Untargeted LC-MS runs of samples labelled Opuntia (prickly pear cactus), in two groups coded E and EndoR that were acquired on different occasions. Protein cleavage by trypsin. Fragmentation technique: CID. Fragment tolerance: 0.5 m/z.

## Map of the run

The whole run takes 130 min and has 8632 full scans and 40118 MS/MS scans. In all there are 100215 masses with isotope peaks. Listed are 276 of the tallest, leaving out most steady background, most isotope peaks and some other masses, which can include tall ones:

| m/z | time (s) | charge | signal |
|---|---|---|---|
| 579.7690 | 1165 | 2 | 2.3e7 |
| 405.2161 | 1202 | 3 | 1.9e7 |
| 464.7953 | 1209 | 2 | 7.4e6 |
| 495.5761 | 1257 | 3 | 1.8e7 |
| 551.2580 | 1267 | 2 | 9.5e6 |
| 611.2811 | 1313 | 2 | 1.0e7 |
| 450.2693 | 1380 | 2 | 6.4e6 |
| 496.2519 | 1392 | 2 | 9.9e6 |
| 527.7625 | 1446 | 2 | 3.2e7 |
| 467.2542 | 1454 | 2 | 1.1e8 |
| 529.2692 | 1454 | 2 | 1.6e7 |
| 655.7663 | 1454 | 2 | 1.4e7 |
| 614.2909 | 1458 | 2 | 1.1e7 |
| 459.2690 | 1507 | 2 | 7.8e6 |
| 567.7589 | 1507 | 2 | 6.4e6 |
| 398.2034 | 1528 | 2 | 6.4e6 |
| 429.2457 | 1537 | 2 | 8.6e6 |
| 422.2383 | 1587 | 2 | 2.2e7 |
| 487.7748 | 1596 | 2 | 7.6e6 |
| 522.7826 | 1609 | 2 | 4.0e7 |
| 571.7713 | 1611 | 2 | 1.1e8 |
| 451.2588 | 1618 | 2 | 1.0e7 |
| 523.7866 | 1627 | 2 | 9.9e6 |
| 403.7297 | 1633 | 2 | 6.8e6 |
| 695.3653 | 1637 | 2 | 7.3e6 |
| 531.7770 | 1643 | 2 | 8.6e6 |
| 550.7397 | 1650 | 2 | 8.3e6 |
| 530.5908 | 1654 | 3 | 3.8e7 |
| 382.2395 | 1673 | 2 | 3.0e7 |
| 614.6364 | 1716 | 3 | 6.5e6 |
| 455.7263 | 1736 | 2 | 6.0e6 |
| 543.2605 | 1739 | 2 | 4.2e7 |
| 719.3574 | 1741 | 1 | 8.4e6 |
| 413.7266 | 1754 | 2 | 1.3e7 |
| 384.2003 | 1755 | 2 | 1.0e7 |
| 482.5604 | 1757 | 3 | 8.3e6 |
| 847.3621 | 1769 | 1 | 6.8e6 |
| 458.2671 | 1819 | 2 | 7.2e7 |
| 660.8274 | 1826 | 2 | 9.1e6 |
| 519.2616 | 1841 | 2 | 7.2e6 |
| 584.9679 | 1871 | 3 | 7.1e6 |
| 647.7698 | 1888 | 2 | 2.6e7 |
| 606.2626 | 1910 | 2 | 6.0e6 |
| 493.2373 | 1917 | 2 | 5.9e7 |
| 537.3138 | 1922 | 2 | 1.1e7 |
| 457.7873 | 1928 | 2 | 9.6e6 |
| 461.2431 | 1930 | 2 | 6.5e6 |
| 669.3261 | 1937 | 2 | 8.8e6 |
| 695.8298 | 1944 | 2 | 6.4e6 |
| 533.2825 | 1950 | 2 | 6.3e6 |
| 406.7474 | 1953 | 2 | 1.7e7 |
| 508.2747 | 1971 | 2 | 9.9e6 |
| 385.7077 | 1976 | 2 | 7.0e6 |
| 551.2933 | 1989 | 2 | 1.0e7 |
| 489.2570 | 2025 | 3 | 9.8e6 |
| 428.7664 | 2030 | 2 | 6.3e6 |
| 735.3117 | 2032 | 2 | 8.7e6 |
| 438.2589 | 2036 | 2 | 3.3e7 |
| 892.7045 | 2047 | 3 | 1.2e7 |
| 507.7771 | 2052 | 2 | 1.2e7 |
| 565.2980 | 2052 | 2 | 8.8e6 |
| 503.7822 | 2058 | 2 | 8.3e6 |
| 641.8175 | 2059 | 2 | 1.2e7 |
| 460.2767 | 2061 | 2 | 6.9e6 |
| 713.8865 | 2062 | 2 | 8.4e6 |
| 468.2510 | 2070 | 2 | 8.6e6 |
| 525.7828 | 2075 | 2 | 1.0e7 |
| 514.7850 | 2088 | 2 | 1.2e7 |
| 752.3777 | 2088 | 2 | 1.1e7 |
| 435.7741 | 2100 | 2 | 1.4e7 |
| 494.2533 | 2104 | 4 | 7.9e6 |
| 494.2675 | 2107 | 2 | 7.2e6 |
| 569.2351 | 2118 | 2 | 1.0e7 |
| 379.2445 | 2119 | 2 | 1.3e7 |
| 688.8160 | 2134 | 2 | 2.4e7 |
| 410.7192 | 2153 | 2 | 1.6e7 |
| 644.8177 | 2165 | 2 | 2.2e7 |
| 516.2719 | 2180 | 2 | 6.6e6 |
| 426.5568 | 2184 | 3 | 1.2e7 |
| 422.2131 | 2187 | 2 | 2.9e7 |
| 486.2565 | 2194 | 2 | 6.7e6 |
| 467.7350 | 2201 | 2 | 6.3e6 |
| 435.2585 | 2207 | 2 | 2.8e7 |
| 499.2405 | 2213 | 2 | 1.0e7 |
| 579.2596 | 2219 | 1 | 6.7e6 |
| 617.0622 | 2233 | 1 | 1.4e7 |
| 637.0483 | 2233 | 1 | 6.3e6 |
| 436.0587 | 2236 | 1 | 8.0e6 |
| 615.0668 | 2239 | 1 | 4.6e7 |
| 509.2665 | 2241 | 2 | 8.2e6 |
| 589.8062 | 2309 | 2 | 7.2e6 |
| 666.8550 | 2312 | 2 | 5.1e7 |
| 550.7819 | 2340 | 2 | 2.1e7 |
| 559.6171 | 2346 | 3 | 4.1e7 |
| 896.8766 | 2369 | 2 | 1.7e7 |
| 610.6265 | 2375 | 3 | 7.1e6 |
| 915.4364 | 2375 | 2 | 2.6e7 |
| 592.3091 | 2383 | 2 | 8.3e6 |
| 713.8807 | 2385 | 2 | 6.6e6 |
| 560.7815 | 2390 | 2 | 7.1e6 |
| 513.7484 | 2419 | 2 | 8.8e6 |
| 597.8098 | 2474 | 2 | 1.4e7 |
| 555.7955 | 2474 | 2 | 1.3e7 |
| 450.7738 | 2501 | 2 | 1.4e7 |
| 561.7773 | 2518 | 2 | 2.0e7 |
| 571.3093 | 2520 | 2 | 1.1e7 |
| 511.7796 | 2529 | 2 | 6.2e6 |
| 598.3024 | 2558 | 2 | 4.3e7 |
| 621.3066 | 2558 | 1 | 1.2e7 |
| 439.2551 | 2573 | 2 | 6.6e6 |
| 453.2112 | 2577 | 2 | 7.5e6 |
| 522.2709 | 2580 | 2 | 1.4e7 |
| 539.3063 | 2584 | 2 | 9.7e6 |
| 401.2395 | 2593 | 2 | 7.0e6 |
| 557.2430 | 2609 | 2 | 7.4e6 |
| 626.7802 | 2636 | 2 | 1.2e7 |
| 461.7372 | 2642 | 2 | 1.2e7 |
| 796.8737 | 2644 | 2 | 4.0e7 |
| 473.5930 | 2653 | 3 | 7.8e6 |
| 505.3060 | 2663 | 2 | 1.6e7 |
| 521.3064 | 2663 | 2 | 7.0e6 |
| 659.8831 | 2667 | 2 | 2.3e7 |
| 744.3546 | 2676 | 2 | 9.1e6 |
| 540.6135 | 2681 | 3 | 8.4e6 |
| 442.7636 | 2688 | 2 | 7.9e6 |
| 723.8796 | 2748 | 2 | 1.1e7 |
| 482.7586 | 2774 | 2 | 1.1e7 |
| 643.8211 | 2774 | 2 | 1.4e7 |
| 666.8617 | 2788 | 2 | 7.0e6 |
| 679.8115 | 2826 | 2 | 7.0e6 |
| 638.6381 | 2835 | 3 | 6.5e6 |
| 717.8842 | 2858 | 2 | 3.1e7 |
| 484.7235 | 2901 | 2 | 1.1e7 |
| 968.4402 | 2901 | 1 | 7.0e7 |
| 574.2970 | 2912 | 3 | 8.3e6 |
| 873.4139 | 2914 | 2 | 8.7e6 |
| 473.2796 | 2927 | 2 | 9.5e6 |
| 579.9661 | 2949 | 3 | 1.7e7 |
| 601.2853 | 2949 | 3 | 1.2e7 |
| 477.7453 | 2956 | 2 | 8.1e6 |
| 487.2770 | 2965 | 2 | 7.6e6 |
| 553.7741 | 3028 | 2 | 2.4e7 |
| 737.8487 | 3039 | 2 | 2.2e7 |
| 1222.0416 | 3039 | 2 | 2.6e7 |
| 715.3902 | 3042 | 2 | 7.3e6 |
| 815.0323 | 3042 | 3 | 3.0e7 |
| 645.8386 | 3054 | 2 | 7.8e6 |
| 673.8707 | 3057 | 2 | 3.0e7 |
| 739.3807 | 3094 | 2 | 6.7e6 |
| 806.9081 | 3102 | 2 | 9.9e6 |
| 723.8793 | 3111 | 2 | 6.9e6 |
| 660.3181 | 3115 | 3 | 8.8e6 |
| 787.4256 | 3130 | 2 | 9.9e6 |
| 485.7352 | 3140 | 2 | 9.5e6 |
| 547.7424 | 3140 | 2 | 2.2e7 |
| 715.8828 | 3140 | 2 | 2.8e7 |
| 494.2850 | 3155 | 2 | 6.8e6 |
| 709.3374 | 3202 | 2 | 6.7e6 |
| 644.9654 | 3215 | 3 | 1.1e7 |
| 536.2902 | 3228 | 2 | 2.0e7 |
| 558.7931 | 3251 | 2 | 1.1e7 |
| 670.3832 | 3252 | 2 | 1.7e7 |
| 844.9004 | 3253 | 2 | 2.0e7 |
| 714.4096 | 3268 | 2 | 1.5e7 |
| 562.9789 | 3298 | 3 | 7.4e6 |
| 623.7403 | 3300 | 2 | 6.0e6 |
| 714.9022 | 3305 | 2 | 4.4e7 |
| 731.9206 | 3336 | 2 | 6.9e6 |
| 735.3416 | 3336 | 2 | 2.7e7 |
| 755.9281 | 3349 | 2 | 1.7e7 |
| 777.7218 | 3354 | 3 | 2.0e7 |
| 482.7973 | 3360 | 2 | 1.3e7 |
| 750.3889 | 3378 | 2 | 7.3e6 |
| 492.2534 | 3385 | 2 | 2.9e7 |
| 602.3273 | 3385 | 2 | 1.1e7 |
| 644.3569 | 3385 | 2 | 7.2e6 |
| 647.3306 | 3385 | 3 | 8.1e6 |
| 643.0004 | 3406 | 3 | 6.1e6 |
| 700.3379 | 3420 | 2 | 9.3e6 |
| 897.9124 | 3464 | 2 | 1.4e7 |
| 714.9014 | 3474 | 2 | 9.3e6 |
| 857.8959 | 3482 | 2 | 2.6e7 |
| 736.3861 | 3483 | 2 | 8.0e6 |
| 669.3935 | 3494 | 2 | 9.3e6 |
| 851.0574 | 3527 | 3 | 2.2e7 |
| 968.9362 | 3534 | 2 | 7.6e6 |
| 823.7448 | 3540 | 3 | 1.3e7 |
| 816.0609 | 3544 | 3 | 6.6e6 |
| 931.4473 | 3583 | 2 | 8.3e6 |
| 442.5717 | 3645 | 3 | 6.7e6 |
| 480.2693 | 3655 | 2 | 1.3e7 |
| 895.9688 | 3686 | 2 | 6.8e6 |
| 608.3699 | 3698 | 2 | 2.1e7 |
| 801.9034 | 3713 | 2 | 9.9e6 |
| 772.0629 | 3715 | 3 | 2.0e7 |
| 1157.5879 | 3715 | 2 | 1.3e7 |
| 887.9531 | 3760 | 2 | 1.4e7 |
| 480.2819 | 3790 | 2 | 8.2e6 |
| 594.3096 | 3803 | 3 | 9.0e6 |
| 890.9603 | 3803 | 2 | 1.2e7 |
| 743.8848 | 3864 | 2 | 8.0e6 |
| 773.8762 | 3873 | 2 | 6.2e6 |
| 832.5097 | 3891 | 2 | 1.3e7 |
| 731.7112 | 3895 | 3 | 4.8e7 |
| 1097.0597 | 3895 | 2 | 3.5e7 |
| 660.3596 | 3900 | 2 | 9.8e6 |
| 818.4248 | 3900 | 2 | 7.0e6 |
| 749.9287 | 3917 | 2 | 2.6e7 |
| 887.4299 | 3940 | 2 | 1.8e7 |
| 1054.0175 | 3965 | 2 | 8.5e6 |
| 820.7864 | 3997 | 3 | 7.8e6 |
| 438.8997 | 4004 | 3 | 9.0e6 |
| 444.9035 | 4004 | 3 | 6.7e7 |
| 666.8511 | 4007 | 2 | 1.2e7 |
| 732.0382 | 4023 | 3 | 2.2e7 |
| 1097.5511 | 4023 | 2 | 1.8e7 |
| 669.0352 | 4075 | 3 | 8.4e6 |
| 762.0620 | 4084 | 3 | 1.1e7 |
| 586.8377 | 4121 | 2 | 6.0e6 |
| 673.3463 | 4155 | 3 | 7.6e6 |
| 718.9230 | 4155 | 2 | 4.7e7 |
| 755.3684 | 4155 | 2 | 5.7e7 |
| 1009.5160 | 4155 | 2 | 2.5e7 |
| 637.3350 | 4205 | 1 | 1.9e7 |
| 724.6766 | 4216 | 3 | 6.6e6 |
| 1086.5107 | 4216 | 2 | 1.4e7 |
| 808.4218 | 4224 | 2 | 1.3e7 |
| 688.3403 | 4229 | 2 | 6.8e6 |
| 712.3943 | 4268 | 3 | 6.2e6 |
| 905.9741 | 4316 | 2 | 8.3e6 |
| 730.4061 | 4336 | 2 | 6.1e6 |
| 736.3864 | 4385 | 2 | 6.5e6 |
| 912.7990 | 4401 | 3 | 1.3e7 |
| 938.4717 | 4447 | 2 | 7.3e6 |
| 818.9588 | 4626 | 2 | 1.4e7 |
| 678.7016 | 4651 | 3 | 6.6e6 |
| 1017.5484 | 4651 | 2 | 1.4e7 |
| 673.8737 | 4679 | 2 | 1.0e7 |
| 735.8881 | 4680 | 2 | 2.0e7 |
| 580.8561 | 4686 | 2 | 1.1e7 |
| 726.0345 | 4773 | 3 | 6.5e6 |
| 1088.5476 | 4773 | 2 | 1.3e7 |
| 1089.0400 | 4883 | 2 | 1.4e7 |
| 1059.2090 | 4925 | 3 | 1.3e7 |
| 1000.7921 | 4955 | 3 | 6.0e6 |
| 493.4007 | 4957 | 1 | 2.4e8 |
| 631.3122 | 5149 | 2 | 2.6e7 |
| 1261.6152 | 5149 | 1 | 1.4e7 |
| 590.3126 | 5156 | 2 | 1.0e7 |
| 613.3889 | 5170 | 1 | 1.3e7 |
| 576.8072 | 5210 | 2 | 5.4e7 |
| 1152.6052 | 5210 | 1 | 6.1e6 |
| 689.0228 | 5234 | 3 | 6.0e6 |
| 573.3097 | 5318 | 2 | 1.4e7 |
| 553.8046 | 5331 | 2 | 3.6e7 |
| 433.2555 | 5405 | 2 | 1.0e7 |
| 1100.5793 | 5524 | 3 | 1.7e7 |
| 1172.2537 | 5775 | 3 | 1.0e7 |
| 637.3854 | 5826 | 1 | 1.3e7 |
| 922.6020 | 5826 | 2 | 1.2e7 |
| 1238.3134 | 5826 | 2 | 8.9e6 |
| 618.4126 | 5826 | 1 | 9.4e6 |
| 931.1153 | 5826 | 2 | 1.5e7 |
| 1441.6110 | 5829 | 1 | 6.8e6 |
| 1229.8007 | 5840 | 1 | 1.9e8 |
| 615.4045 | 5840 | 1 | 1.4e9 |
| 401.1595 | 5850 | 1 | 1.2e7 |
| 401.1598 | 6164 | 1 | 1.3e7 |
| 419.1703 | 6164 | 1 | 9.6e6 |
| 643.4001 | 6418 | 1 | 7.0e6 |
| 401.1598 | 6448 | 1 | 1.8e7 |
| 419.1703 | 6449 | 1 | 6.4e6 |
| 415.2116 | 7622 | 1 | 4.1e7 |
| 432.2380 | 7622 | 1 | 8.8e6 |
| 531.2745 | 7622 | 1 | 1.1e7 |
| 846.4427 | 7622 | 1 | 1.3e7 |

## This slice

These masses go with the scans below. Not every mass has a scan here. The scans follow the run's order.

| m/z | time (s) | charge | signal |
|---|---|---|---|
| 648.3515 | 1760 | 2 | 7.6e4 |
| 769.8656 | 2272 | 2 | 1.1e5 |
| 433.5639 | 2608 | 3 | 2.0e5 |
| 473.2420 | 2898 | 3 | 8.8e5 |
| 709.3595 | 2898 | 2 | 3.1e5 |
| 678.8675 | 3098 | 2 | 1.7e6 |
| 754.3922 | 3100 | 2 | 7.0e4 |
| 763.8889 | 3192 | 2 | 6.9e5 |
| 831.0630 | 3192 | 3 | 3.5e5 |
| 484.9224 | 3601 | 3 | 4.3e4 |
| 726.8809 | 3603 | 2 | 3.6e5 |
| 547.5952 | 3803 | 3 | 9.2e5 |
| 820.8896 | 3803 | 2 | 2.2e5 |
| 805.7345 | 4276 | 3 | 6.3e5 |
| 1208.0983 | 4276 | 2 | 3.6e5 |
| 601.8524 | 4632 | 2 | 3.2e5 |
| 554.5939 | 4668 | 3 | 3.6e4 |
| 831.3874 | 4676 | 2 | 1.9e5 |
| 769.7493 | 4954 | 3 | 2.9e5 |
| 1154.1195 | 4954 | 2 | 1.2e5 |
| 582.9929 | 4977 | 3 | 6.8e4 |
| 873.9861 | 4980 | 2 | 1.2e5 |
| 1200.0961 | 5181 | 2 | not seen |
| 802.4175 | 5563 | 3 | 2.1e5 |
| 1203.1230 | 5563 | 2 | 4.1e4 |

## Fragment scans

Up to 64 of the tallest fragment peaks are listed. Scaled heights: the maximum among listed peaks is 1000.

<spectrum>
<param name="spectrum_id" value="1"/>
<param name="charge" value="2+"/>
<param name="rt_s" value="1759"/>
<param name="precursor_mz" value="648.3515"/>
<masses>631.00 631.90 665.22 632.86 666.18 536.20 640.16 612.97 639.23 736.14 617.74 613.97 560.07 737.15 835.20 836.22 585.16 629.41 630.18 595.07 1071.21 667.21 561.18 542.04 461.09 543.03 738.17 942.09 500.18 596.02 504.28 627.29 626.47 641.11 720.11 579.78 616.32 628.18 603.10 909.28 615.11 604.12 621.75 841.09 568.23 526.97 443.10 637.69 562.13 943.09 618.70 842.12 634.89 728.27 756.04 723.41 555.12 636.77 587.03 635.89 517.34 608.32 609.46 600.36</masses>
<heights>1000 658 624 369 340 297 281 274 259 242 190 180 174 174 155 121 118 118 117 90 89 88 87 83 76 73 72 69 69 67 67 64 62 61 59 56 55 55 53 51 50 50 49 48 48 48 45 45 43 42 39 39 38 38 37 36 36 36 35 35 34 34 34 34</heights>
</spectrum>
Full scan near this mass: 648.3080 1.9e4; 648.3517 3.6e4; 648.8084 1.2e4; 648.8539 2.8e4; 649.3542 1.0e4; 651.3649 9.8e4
Ions assigned:
568.23  y5
665.22  y6 +P
736.14  y7 +A
835.20  y8 +V
461.09  b5
560.07  b6 +V
631.00  b7 +A
728.27  b8 +P
443.10  b5-H2O
542.04  b6-H2O
612.97  b7-H2O
639.23  precursor-H2O 2+
561.18  b6 iso1
666.18  y6 iso1
Peptide: SSQSAVAPPPNLK (possible)

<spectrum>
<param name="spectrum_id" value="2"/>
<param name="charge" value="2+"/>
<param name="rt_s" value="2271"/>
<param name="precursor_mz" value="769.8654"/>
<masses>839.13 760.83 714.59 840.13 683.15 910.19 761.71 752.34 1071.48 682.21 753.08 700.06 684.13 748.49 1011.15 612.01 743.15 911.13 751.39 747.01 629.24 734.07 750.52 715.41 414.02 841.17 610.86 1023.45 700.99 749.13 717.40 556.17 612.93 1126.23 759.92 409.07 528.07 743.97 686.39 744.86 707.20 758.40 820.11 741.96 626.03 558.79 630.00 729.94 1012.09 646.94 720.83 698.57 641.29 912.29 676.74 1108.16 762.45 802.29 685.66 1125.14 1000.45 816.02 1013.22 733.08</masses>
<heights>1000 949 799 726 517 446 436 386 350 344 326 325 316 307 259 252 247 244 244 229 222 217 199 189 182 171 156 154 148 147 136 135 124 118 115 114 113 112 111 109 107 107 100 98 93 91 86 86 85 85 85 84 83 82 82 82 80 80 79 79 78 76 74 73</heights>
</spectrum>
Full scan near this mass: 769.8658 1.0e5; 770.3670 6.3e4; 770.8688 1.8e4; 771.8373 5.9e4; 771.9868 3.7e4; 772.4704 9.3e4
Ions assigned:
409.07  y3 +YAR
556.17  y4 +F
839.13  y7 +PDA
910.19  y8 +A
1011.15  y9 +T
698.57  y13 2+
414.02  b5
528.07  b6 +N
700.06  b8 +TA
612.01  b7-NH3
760.83  precursor-H2O 2+
612.93  b7-NH3 iso1
700.99  b8 iso1
911.13  y8 iso1
1012.09  y9 iso1
Peptide: AAEAANTAPDAFYAR (confident)

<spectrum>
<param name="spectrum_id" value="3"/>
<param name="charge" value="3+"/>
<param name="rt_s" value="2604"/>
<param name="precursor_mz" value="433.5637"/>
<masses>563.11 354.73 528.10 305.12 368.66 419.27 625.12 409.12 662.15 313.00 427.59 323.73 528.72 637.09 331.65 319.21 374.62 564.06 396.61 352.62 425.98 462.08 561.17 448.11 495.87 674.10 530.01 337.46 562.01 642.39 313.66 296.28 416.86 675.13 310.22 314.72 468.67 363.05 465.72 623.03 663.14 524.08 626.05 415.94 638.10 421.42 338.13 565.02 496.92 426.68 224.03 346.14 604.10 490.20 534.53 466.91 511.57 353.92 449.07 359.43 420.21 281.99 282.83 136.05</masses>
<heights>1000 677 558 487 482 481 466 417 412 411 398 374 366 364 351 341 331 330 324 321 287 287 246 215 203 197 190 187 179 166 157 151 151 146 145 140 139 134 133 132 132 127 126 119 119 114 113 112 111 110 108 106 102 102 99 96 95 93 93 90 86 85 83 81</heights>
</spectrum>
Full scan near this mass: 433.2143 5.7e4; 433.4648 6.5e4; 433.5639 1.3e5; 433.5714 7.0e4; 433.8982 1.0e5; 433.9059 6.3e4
Ions assigned:
448.11  y4
563.11  y5 +D
662.15  y6 +V
331.65  y6 2+
524.08  b5
637.09  b6 +L
319.21  b6 2+
368.66  b7 2+ +V
425.98  b8 2+ +D
427.59  precursor-H2O 3+
564.06  y5 iso1
638.10  b6 iso1
663.14  y6 iso1
Peptide: LGHDTLVDGMLK (likely); alternatively LGHDTIVDGMLK (unlikely)

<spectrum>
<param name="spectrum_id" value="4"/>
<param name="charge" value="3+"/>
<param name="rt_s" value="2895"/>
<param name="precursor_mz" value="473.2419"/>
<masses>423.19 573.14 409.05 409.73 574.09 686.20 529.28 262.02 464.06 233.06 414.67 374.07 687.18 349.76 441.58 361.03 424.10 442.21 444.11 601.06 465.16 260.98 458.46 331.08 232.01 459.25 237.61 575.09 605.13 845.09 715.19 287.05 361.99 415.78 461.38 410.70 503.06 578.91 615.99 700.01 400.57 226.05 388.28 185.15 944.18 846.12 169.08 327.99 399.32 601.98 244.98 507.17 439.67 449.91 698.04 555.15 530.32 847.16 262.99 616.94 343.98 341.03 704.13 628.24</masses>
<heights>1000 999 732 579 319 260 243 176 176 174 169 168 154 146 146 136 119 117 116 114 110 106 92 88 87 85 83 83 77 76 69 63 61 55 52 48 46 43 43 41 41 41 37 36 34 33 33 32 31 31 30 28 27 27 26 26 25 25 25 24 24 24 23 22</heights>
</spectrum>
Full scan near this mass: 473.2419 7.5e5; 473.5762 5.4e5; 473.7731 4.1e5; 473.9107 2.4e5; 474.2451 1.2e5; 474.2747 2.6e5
Ions assigned:
361.03  y2 +WR
237.61  y3 2+ +L
423.19  y6 2+ +LEE
331.08  b3 +WSG
444.11  b4 +I
573.14  b5 +E
287.05  b5 2+
686.20  b6 +L
529.28  b9 2+ +EEL
715.19  y5-NH3
555.15  b5-H2O
414.67  y6-NH3 2+ or y6-H2O 2+
574.09  b5 iso1
Peptide: WSGIELEELWR (probable)

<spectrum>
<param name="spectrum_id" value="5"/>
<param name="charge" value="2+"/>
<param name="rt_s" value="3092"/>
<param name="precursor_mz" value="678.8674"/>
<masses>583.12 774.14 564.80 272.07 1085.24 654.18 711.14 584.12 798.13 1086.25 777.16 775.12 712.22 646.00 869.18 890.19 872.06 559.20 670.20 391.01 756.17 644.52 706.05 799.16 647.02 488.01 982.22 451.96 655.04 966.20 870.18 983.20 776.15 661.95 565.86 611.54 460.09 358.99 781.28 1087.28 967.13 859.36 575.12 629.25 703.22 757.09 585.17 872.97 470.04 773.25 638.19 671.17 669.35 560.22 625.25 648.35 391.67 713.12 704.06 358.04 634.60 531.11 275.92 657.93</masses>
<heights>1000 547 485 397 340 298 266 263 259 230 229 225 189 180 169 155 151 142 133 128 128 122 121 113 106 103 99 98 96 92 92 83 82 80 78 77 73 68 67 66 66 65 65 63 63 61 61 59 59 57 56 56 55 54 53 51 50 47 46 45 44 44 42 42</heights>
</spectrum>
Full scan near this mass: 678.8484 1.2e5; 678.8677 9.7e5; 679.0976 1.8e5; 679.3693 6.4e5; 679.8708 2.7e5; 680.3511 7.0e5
Ions assigned:
272.07  y2 +PR
583.12  y5 +PDV
654.18  y6 +A
711.14  y7 +G
798.13  y8 +S
869.18  y9 +A
982.22  y10 +I
275.92  b3 +GFA
488.01  b5 +VI
559.20  b6 +A
646.00  b7 +S
703.22  b8 +G
774.14  b9 +A
1085.24  b12 +PDV
781.28  y8-NH3
470.04  b5-H2O
756.17  b9-H2O
460.09  a5
531.11  a6
560.22  b6 iso1
584.12  y5 iso1
655.04  y6 iso1
757.09  b9-H2O iso1
775.12  b9 iso1
799.16  y8 iso1
870.18  y9 iso1
1086.25  b12 iso1
Peptide: GFAVIASGAPDVPR (confident)

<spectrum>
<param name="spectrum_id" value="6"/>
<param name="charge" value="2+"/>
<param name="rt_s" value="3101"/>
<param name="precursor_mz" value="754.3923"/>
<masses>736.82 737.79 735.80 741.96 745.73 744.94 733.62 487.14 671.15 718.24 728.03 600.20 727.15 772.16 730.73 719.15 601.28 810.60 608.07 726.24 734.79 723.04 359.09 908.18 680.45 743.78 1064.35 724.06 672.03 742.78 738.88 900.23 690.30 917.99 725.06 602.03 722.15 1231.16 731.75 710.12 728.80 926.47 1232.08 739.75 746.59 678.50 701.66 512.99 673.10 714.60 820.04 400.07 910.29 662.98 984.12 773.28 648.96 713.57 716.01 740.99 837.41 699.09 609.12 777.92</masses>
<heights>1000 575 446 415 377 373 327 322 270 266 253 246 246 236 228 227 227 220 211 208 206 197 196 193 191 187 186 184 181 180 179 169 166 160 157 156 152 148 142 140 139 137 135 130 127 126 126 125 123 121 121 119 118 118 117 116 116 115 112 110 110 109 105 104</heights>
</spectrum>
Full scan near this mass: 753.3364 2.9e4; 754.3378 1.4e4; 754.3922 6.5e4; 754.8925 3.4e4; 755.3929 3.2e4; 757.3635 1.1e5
Ions assigned:
359.09  y3 +ALR
487.14  y4 +Q
600.20  y5 +L
671.15  y6 +A
772.16  y7 +T
900.23  y8 +Q
608.07  b5
908.18  b8 +QTA
718.24  b6-H2O
744.94  precursor-H2O 2+
609.12  b5 iso1
773.28  y7 iso1
Peptide: LYDTDQTALQALR (confident)

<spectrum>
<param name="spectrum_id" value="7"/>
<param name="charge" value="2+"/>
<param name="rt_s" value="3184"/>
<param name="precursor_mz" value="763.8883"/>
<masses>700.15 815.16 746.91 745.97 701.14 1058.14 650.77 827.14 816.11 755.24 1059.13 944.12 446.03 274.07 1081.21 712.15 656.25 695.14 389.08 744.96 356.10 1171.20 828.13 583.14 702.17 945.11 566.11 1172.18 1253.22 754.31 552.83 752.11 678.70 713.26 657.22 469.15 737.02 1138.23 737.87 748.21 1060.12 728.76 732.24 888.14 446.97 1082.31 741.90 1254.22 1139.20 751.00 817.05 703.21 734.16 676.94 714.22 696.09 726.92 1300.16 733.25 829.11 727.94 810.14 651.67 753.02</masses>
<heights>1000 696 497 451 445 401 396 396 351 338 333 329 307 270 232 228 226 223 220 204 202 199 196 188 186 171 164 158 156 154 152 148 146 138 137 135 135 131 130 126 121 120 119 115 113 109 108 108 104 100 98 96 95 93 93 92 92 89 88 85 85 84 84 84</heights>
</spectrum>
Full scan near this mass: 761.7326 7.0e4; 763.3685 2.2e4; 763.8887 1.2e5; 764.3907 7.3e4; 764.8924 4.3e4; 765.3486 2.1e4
Ions assigned:
274.07  y2 +VR
389.08  y3 +D
700.15  y6 +PDV
815.16  y7 +D
944.12  y8 +E
1058.14  y9 +N
1171.20  y10 +L
650.77  y11 2+ +E
356.10  b3 +LLE
469.15  b4 +L
583.14  b5 +N
712.15  b6 +E
827.14  b7 +D
1138.23  b10 +PDV
1253.22  b11 +D
566.11  b5-NH3
695.14  b6-NH3
810.14  b7-NH3
696.09  b6-NH3 iso1
701.14  y6 iso1
713.26  b6 iso1
816.11  y7 iso1
828.13  b7 iso1
945.11  y8 iso1
1059.13  y9 iso1
1139.20  b10 iso1
1172.18  y10 iso1
1254.22  b11 iso1
Peptide: LLELNEDPDVDVR (confident)

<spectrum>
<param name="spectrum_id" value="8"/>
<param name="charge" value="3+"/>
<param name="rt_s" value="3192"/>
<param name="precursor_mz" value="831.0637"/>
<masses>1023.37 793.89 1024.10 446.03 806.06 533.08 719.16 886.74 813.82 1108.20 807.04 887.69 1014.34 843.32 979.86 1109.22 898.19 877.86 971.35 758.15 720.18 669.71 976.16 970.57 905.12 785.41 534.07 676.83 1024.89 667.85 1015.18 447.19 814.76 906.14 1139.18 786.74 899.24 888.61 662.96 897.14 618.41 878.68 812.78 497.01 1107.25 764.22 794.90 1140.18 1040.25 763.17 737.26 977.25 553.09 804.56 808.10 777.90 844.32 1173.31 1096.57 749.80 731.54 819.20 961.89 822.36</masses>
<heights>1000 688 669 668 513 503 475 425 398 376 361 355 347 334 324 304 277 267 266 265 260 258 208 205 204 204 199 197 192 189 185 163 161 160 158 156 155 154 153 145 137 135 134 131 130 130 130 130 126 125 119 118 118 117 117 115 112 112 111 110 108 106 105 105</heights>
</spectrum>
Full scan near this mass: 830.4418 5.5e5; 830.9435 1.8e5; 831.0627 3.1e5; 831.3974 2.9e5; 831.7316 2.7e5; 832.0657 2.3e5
Ions assigned:
446.03  y4
533.08  y5 +S
719.16  y6 +W
806.06  y7 +S
905.12  y8 +V
976.16  y9 +A
1139.18  y10 +Y
1096.57  y21 2+
676.83  b14 2+
758.15  b15 2+ +Y
793.89  b16 2+ +A
843.32  b17 2+ +V
886.74  b18 2+ +S
979.86  b19 2+ +W
1023.37  b20 2+ +S
1014.34  b20-H2O 2+
447.19  y4 iso1
534.07  y5 iso1
720.18  y6 iso1
977.25  y9 iso1
1140.18  y10 iso1
Peptide: IGELSSEGGHQGSIYAVSWSPDSK (confident)

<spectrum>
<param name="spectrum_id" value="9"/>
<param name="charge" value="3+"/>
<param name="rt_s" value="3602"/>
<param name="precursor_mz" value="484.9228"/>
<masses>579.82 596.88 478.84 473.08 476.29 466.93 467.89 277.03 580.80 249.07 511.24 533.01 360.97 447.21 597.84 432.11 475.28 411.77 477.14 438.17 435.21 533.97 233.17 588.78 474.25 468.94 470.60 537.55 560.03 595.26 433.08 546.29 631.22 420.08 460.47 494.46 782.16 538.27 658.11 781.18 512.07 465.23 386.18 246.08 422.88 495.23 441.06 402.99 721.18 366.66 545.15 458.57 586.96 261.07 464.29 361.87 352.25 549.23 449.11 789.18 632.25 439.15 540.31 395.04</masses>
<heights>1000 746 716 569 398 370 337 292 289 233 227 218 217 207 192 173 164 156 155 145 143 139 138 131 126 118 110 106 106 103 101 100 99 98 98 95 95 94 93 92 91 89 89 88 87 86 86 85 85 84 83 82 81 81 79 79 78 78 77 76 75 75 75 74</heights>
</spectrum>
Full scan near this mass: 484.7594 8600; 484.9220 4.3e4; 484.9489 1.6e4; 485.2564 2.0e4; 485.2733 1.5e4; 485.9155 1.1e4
Ions assigned:
246.08  y2 +AR
432.11  y4 +AD
533.01  y5 +T
721.18  y7 +GM
411.77  y8 2+ +T
588.78  y12 2+
277.03  b2 +YL
631.22  b6
366.66  b7 2+ +T
789.18  b8 +G
395.04  b8 2+
511.24  b10 2+ +MT
352.25  y7-H2O 2+
579.82  y12-H2O 2+
249.07  a2
360.97  y3 or y7 2+
447.21  b4 or y9 2+
478.84  precursor-H2O 3+
Peptide: YLGLLATGMTADAR (confident)

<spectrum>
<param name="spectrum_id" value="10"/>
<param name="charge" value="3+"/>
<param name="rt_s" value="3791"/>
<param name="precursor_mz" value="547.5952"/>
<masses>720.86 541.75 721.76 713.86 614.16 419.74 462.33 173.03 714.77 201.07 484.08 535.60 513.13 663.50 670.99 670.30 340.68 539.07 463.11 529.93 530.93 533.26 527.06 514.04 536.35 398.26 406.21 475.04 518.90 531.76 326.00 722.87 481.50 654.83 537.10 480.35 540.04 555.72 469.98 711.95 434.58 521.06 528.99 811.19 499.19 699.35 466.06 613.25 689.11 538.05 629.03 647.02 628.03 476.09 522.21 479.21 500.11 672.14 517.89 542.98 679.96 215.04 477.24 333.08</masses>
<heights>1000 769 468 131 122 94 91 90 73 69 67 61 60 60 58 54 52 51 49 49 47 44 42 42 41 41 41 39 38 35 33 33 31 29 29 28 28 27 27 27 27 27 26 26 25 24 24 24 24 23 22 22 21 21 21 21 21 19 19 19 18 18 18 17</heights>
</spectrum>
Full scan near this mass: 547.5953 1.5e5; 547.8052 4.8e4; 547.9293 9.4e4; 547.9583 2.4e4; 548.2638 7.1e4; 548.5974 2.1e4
Ions assigned:
720.86  y11 2+
201.07  b2 +SL
173.03  a2
541.75  precursor-H2O 3+
Peptide: SLTNDWEDPLHWK (confident)

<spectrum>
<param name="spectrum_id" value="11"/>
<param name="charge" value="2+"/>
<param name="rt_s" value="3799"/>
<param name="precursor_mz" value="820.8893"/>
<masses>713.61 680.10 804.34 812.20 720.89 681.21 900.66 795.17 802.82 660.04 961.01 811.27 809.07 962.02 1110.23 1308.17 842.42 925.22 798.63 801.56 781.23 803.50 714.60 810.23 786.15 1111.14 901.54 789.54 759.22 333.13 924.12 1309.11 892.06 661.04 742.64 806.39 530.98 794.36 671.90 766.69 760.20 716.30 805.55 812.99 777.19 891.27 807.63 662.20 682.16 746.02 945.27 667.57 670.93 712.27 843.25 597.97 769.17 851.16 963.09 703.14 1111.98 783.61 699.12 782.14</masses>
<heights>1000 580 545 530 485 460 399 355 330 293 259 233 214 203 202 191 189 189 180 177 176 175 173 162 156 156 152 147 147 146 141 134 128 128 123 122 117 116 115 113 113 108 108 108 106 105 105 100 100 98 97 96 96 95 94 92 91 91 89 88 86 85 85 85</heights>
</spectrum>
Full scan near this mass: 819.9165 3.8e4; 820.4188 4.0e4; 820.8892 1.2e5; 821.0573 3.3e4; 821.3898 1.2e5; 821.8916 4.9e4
Ions assigned:
333.13  y2 +WK
680.10  y5 +PLH
795.17  y6 +D
924.12  y7 +E
1110.23  y8 +W
720.89  y11 2+ +TND
530.98  b5
961.01  b8 +WED
1308.17  b11 +PLH
699.12  b6-H2O
777.19  y12 2+ or y6-H2O
962.02  b8 iso1
1111.14  y8 iso1
1309.11  b11 iso1
Peptide: SLTNDWEDPLHWK (confident)

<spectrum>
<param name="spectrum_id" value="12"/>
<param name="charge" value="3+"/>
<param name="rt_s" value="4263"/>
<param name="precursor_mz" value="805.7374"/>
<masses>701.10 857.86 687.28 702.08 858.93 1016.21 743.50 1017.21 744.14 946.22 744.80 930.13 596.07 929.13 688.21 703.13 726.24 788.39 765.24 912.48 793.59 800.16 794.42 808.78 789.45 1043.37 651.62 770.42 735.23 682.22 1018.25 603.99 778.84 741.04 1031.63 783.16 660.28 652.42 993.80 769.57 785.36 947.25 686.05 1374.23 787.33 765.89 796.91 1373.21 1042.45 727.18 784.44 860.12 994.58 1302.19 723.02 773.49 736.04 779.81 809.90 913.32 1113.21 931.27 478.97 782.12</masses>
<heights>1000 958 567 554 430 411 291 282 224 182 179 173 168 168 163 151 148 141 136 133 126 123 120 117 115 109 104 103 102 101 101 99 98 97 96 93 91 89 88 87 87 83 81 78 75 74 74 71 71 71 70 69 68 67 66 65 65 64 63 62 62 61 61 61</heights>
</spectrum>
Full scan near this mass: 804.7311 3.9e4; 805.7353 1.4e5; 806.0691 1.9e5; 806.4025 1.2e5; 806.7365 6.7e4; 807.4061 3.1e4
Ions assigned:
603.99  y5
701.10  y6 +P
800.16  y7 +V
1042.45  y9 +IE
1113.21  y10 +A
682.22  b7
651.62  b12 2+
687.28  b13 2+ +A
857.86  b16 2+ +IEV
782.12  y7-H2O
783.16  y7-NH3
743.50  y13 2+ or b14 2+
929.13  b9 or y8
702.08  y6 iso1
Peptide: SPTAPDLSC(+57.02)PLYAIEVPSEVNR (probable)

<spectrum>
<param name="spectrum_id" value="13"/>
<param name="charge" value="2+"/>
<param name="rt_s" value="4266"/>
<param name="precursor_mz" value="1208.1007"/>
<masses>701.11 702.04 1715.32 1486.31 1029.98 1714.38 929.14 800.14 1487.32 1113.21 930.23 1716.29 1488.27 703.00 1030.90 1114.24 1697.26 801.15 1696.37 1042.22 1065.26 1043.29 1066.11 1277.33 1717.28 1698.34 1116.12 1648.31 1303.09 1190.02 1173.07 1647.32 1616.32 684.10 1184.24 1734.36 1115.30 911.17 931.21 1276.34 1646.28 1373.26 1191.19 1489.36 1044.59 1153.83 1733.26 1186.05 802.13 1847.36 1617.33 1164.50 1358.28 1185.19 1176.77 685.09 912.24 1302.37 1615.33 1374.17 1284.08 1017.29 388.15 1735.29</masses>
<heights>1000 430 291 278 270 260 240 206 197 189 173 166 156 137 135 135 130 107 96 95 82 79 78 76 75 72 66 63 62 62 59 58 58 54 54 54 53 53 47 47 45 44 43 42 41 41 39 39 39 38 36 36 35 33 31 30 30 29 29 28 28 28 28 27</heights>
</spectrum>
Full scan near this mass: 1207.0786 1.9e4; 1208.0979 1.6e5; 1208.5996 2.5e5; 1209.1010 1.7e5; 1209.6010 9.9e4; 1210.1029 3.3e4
The same neutral mass as scan 12, in a different charge state and at about the same time. Shared peaks include that scan's y6, y7, y9 and y10.
Ions assigned:
388.15  y3 +VNR
701.11  y6 +PSE
800.14  y7 +V
1042.22  y9 +IE
1113.21  y10 +A
1276.34  y11 +Y
1029.98  y18 2+
1065.26  y19 2+ +A
1164.50  y21 2+ +PT
1302.37  b12
1373.26  b13 +A
1615.33  b15 +IE
1714.38  b16 +V
684.10  y6-NH3
1696.37  b16-H2O
929.14  b9 or y8
1486.31  b14 or y13
685.09  y6-NH3 iso1
702.04  y6 iso1
801.15  y7 iso1
1043.29  y9 iso1
1114.24  y10 iso1
1374.17  b13 iso1
1715.32  b16 iso1
Peptide: SPTAPDLSC(+57.02)PLYAIEVPSEVNR (confident)

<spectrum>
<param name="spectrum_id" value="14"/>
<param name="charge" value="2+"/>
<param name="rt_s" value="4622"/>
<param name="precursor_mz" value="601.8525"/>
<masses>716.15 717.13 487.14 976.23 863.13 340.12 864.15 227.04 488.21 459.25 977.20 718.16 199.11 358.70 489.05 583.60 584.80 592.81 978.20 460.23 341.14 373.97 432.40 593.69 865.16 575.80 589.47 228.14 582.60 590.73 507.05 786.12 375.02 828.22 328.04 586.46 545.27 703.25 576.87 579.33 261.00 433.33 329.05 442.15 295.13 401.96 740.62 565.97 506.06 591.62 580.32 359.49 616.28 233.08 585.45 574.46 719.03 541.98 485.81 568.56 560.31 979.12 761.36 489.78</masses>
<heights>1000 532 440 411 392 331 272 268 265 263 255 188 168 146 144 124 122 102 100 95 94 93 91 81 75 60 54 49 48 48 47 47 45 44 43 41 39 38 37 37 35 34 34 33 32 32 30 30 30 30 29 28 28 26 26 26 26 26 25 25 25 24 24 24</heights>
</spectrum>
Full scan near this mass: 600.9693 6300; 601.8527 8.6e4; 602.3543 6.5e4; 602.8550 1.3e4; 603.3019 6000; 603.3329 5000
Ions assigned:
506.06  y4
716.15  y6 +PI
358.70  y6 2+
863.13  y7 +F
432.40  y7 2+
976.23  y8 +L
227.04  b2 +LL
340.12  b3 +L
487.14  b4 +F
828.22  b7 +PIM
199.11  a2
459.25  a4
592.81  precursor-H2O 2+
717.13  y6 iso1
864.15  y7 iso1
977.20  y8 iso1
Peptide: LLLFPIMEAR (confident)

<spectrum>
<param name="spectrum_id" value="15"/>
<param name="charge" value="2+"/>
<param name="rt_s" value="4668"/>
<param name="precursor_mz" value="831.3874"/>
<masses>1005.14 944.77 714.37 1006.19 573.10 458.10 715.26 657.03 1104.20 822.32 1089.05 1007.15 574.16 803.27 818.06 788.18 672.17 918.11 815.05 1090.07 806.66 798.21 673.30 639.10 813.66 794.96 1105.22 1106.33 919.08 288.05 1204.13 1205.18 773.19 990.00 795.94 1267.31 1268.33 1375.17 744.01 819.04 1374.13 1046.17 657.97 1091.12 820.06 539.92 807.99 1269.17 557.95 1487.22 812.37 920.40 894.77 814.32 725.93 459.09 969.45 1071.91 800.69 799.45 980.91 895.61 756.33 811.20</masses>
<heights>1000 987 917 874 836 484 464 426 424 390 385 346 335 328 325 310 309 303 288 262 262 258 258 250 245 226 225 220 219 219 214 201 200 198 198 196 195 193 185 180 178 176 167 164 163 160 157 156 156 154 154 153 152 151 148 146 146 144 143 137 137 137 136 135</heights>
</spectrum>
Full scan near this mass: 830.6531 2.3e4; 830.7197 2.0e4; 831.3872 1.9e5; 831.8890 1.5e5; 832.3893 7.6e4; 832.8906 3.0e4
Ions assigned:
288.05  y2 +IR
458.10  y4 +GL
573.10  y5 +D
672.17  y6 +V
803.27  y7 +M
918.11  y8 +D
1005.14  y9 +S
1104.20  y10 +V
1267.31  y11 +Y
714.37  y12 2+ +C(+57.02)
788.18  y13 2+ +F
557.95  b4
657.03  b5 +V
744.01  b6 +S
1204.13  b10
539.92  b4-H2O
639.10  b5-H2O
822.32  precursor-H2O 2+
459.09  y4 iso1
574.16  y5 iso1
657.97  b5 iso1
919.08  y8 iso1
1105.22  y10 iso1
1205.18  b10 iso1
1268.33  y11 iso1
Peptide: SFC(+57.02)YVSDMVDGLIR (confident)

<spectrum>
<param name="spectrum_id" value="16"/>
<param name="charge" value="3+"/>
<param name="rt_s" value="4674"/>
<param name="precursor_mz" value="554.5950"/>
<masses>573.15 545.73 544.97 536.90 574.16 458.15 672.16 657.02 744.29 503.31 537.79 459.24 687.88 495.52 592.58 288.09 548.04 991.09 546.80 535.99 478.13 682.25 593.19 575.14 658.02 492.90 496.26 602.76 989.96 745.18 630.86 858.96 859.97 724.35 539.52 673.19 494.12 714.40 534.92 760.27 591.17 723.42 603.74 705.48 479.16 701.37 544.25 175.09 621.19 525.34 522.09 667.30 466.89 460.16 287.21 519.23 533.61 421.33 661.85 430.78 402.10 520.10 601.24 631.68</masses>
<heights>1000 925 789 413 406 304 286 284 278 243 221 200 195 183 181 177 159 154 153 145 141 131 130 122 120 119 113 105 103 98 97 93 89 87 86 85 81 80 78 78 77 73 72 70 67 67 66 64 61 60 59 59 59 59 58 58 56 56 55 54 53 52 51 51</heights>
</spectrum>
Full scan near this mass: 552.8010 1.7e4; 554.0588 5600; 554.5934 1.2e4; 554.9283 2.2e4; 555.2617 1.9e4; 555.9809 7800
The same neutral mass as scan 15, in a different charge state and at about the same time. The peaks in common include scan 15's b5, y2, y4, y5, y6 and y12 2+.
Ions assigned:
175.09  y1 +R
288.09  y2 +I
458.15  y4 +GL
573.15  y5 +D
287.21  y5 2+
672.16  y6 +V
402.10  y7 2+ +M
503.31  y9 2+ +SD
714.40  y12 2+ +C(+57.02)YV
657.02  b5
495.52  b8 2+ +SDM
544.97  b9 2+ +V
602.76  b10 2+ +D
687.88  b12 2+ +GL
744.29  b13 2+ or b6
574.16  y5 iso1
658.02  b5 iso1
673.19  y6 iso1
Peptide: SFC(+57.02)YVSDMVDGLIR (confident)

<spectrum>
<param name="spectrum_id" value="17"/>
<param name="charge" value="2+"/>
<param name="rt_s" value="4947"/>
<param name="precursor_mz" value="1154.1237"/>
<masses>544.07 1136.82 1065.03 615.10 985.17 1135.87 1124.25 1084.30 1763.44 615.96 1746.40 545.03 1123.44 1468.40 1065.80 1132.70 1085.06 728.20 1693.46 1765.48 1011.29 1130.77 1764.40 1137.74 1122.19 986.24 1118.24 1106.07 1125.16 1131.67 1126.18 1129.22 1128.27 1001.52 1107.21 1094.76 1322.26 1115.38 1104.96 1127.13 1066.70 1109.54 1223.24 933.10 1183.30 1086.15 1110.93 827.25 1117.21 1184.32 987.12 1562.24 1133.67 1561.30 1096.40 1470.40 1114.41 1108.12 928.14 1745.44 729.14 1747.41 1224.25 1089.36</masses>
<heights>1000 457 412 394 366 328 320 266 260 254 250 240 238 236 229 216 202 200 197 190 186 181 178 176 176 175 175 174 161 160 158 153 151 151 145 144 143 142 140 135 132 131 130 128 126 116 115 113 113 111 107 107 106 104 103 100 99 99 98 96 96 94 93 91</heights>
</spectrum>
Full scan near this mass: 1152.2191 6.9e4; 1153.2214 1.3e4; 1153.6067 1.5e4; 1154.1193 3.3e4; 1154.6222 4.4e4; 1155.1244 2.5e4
Ions assigned:
544.07  y5
615.10  y6 +A
728.20  y7 +L
827.25  y8 +V
928.14  y9 +T
985.17  y10 +G
1084.30  y11 +V
1183.30  y12 +V
1468.40  y15 +GDI
933.10  y19 2+
1011.29  b10
1124.25  b11 +I
1223.24  b12 +V
545.03  y5 iso1
729.14  y7 iso1
986.24  y10 iso1
1125.16  b11 iso1
1184.32  y12 iso1
1224.25  b12 iso1
Peptide: TNLNPAEVGDIVVGTVLAPGSQR (confident)

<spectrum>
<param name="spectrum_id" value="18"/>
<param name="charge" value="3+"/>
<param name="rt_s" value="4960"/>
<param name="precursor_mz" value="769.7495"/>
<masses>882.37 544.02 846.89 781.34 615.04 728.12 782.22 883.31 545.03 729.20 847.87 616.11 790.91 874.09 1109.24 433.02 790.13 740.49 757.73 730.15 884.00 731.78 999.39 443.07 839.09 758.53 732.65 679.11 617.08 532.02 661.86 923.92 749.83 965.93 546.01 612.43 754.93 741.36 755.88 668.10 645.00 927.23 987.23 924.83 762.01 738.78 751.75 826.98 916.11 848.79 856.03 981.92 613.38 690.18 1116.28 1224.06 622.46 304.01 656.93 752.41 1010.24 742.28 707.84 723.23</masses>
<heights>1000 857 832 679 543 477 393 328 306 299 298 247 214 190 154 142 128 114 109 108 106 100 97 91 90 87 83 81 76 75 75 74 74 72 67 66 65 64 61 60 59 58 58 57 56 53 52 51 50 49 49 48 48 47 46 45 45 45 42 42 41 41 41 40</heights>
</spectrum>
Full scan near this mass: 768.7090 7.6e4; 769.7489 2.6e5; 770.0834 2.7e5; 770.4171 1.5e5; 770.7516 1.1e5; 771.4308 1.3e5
The same neutral mass as scan 17, at another charge and at about the same time. Shared peaks include that scan's y5, y6 and y7.
Ions assigned:
544.02  y5
615.04  y6 +A
728.12  y7 +L
443.07  b4
839.09  b8
661.86  b13 2+
690.18  b14 2+ +G
740.49  b15 2+ +T
790.91  b16 2+ +V
846.89  b17 2+ +L
882.37  b18 2+ +A
731.78  b15-H2O 2+
781.34  b16-H2O 2+
545.03  y5 iso1
616.11  y6 iso1
Peptide: TNLNPAEVGDIVVGTVLAPGSQR (probable)

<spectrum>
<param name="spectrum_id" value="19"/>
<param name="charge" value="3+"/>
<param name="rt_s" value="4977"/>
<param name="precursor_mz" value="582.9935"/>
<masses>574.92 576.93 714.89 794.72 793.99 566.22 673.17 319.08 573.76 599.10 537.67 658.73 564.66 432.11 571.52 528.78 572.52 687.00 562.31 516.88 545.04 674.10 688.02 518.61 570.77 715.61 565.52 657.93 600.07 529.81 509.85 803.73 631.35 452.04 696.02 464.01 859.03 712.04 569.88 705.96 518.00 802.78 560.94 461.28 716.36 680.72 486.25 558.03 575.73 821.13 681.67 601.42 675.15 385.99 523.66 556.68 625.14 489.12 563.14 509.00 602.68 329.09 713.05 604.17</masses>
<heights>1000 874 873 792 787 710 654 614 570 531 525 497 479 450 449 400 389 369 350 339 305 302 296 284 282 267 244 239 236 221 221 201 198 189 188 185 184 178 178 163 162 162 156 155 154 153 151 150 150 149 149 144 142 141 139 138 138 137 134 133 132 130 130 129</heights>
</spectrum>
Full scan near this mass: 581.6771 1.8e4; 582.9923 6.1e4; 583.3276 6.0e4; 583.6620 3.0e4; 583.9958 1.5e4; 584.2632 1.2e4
Ions assigned:
319.08  y3 +TAK
432.11  y4 +L
673.17  y6 +QL
461.28  y8 2+ +TF
518.61  y9 2+ +N
574.92  y10 2+ +L
631.35  y11 2+ +I
696.02  y12 2+ +E
802.78  y14 2+ +DV
599.10  b6
464.01  b9 2+ +LNT
537.67  b10 2+ +F
658.73  b12 2+ +QL
714.89  b13 2+ +L
528.78  b10-H2O 2+
576.93  precursor-H2O 3+
600.07  b6 iso1
674.10  y6 iso1
Peptide: AADVEILNTFQLLTAK (confident)

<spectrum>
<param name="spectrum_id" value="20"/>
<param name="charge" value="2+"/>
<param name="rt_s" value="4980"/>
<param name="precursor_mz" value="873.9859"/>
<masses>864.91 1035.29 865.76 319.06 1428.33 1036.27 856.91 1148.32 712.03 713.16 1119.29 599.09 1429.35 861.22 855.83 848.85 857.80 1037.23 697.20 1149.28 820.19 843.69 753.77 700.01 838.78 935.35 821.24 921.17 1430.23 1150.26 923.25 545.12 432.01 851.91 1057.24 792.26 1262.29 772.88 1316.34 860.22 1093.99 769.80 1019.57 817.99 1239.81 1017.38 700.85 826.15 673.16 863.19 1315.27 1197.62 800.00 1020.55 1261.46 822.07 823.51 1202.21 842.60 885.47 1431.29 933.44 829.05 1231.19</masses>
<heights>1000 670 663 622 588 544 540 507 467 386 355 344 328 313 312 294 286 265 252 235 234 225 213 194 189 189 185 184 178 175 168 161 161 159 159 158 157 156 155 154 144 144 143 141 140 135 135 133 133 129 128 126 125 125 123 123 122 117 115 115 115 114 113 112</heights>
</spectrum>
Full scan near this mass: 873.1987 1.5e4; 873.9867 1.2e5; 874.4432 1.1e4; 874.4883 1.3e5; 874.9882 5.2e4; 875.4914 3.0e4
Same neutral mass as scan 19, at another charge and at about the same time. Recurring here: that scan's b6, y3, y4 and y6.
Ions assigned:
319.06  y3 +TAK
432.01  y4 +L
545.12  y5 +L
673.16  y6 +Q
820.19  y7 +F
921.17  y8 +T
1035.29  y9 +N
1148.32  y10 +L
1261.46  y11 +I
599.09  b6
712.03  b7 +L
826.15  b8 +N
1202.21  b11 +TFQ
1315.27  b12 +L
1428.33  b13 +L
1017.38  y9-H2O
1057.24  b10-NH3
864.91  precursor-H2O 2+
1036.27  y9 iso1
1149.28  y10 iso1
1429.35  b13 iso1
Peptide: AADVEILNTFQLLTAK (confident)

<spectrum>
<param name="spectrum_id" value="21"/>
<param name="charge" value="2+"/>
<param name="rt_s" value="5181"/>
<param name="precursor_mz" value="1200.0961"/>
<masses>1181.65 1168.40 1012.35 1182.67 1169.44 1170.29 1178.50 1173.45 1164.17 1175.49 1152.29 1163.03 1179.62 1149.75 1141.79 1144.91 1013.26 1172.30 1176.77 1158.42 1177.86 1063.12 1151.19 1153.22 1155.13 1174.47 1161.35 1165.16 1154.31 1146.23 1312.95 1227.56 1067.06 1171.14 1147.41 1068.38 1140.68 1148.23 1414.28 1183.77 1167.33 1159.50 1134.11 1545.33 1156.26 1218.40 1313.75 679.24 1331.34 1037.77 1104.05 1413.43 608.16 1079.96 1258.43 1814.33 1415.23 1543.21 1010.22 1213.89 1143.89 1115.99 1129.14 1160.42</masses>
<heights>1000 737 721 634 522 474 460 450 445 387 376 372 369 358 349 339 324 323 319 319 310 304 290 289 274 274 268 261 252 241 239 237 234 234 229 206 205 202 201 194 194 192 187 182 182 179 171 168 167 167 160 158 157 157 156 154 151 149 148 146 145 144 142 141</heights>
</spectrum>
Ions assigned:
608.16  y5
679.24  y6 +A
1227.56  y11
1012.35  y19 2+
1063.12  y20 2+ +T
Peptide: C(+57.02)LTPLSALEGEC(+57.02)GFLAANLYAK with an M+1 precursor (likely)

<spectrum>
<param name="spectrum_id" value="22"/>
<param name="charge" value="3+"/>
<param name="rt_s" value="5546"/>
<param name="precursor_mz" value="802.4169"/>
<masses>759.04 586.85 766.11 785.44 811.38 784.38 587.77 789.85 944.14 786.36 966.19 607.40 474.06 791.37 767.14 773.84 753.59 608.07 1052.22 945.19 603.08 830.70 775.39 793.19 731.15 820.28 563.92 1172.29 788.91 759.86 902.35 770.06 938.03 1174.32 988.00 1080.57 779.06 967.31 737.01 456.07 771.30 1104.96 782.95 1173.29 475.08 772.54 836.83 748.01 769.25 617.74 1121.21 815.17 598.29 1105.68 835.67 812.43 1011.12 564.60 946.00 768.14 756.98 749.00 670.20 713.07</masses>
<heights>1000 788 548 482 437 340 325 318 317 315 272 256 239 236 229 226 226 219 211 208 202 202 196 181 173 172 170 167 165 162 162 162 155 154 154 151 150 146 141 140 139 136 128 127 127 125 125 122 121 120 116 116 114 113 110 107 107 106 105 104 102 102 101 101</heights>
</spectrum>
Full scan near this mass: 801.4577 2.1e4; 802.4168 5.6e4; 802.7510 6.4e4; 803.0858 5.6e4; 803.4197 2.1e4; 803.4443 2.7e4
Ions assigned:
474.06  y4
603.08  y5 +E
766.11  y6 +Y
731.15  y13 2+
944.14  b10
456.07  y4-H2O
811.38  b17-H2O 2+
820.28  b17 2+ or y7-NH3
767.14  y6 iso1
945.19  b10 iso1
Peptide: NIGFAEAAGLPLAIETAYEGLER (probable)

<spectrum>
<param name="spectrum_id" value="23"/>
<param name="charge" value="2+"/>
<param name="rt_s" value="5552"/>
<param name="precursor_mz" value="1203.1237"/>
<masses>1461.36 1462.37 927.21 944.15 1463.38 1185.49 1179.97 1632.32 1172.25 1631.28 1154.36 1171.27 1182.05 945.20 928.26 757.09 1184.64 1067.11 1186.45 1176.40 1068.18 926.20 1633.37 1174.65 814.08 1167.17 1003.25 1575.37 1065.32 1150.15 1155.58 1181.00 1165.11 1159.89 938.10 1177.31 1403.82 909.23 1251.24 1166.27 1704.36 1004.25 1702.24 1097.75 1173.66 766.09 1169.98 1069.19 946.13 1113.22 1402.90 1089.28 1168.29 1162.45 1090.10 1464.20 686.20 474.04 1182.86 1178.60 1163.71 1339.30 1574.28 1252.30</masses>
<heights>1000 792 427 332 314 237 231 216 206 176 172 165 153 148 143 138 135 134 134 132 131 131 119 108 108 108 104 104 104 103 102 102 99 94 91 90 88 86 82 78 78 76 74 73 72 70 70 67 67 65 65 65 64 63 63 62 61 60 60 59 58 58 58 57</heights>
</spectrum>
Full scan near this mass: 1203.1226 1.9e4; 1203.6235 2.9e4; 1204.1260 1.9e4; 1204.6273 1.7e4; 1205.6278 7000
Same neutral mass as scan 22, at another charge and at about the same time. The peaks in common include that scan's b10, y4 and y6.
Ions assigned:
474.04  y4
766.09  y6 +YE
938.10  y8 +TA
1067.11  y9 +E
1251.24  y11 +AI
1461.36  y13 +PL
1089.28  y21 2+
944.15  b10
1154.36  b12 +PL
1162.45  y10-H2O
686.20  b7-NH3
757.09  b8-NH3
814.08  b9-NH3
926.20  b10-H2O
927.21  b10-NH3
928.26  b10-NH3 iso1
945.20  b10 iso1
1252.30  y11 iso1
1462.37  y13 iso1
Peptide: NIGFAEAAGLPLAIETAYEGLER (probable)

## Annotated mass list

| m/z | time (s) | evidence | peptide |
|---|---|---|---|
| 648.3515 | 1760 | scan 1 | SSQSAVAPPPNLK (uncertain) |
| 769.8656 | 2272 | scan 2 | AAEAANTAPDAFYAR |
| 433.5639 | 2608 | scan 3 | LGHDTLVDGMLK (I or L uncertain) |
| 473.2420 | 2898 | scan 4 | WSGIELEELWR |
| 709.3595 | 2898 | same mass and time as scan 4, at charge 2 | WSGIELEELWR |
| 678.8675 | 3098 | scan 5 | GFAVIASGAPDVPR |
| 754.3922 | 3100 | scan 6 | LYDTDQTALQALR |
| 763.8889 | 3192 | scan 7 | LLELNEDPDVDVR |
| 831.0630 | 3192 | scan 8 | IGELSSEGGHQGSIYAVSWSPDSK |
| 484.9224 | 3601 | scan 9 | YLGLLATGMTADAR |
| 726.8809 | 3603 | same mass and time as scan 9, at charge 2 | YLGLLATGMTADAR |
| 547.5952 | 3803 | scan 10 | SLTNDWEDPLHWK |
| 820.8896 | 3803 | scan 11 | SLTNDWEDPLHWK |
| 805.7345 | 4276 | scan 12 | SPTAPDLSC(+57.02)PLYAIEVPSEVNR |
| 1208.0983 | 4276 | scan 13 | SPTAPDLSC(+57.02)PLYAIEVPSEVNR |
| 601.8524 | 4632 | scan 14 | LLLFPIMEAR |
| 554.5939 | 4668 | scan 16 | SFC(+57.02)YVSDMVDGLIR |
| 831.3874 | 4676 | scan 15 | SFC(+57.02)YVSDMVDGLIR |
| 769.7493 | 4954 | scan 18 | TNLNPAEVGDIVVGTVLAPGSQR |
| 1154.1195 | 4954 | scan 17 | TNLNPAEVGDIVVGTVLAPGSQR |
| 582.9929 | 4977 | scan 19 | AADVEILNTFQLLTAK |
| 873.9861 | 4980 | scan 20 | AADVEILNTFQLLTAK |
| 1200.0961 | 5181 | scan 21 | C(+57.02)LTPLSALEGEC(+57.02)GFLAANLYAK with an M+1 precursor (uncertain) |
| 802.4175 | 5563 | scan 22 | NIGFAEAAGLPLAIETAYEGLER |
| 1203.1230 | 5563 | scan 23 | NIGFAEAAGLPLAIETAYEGLER |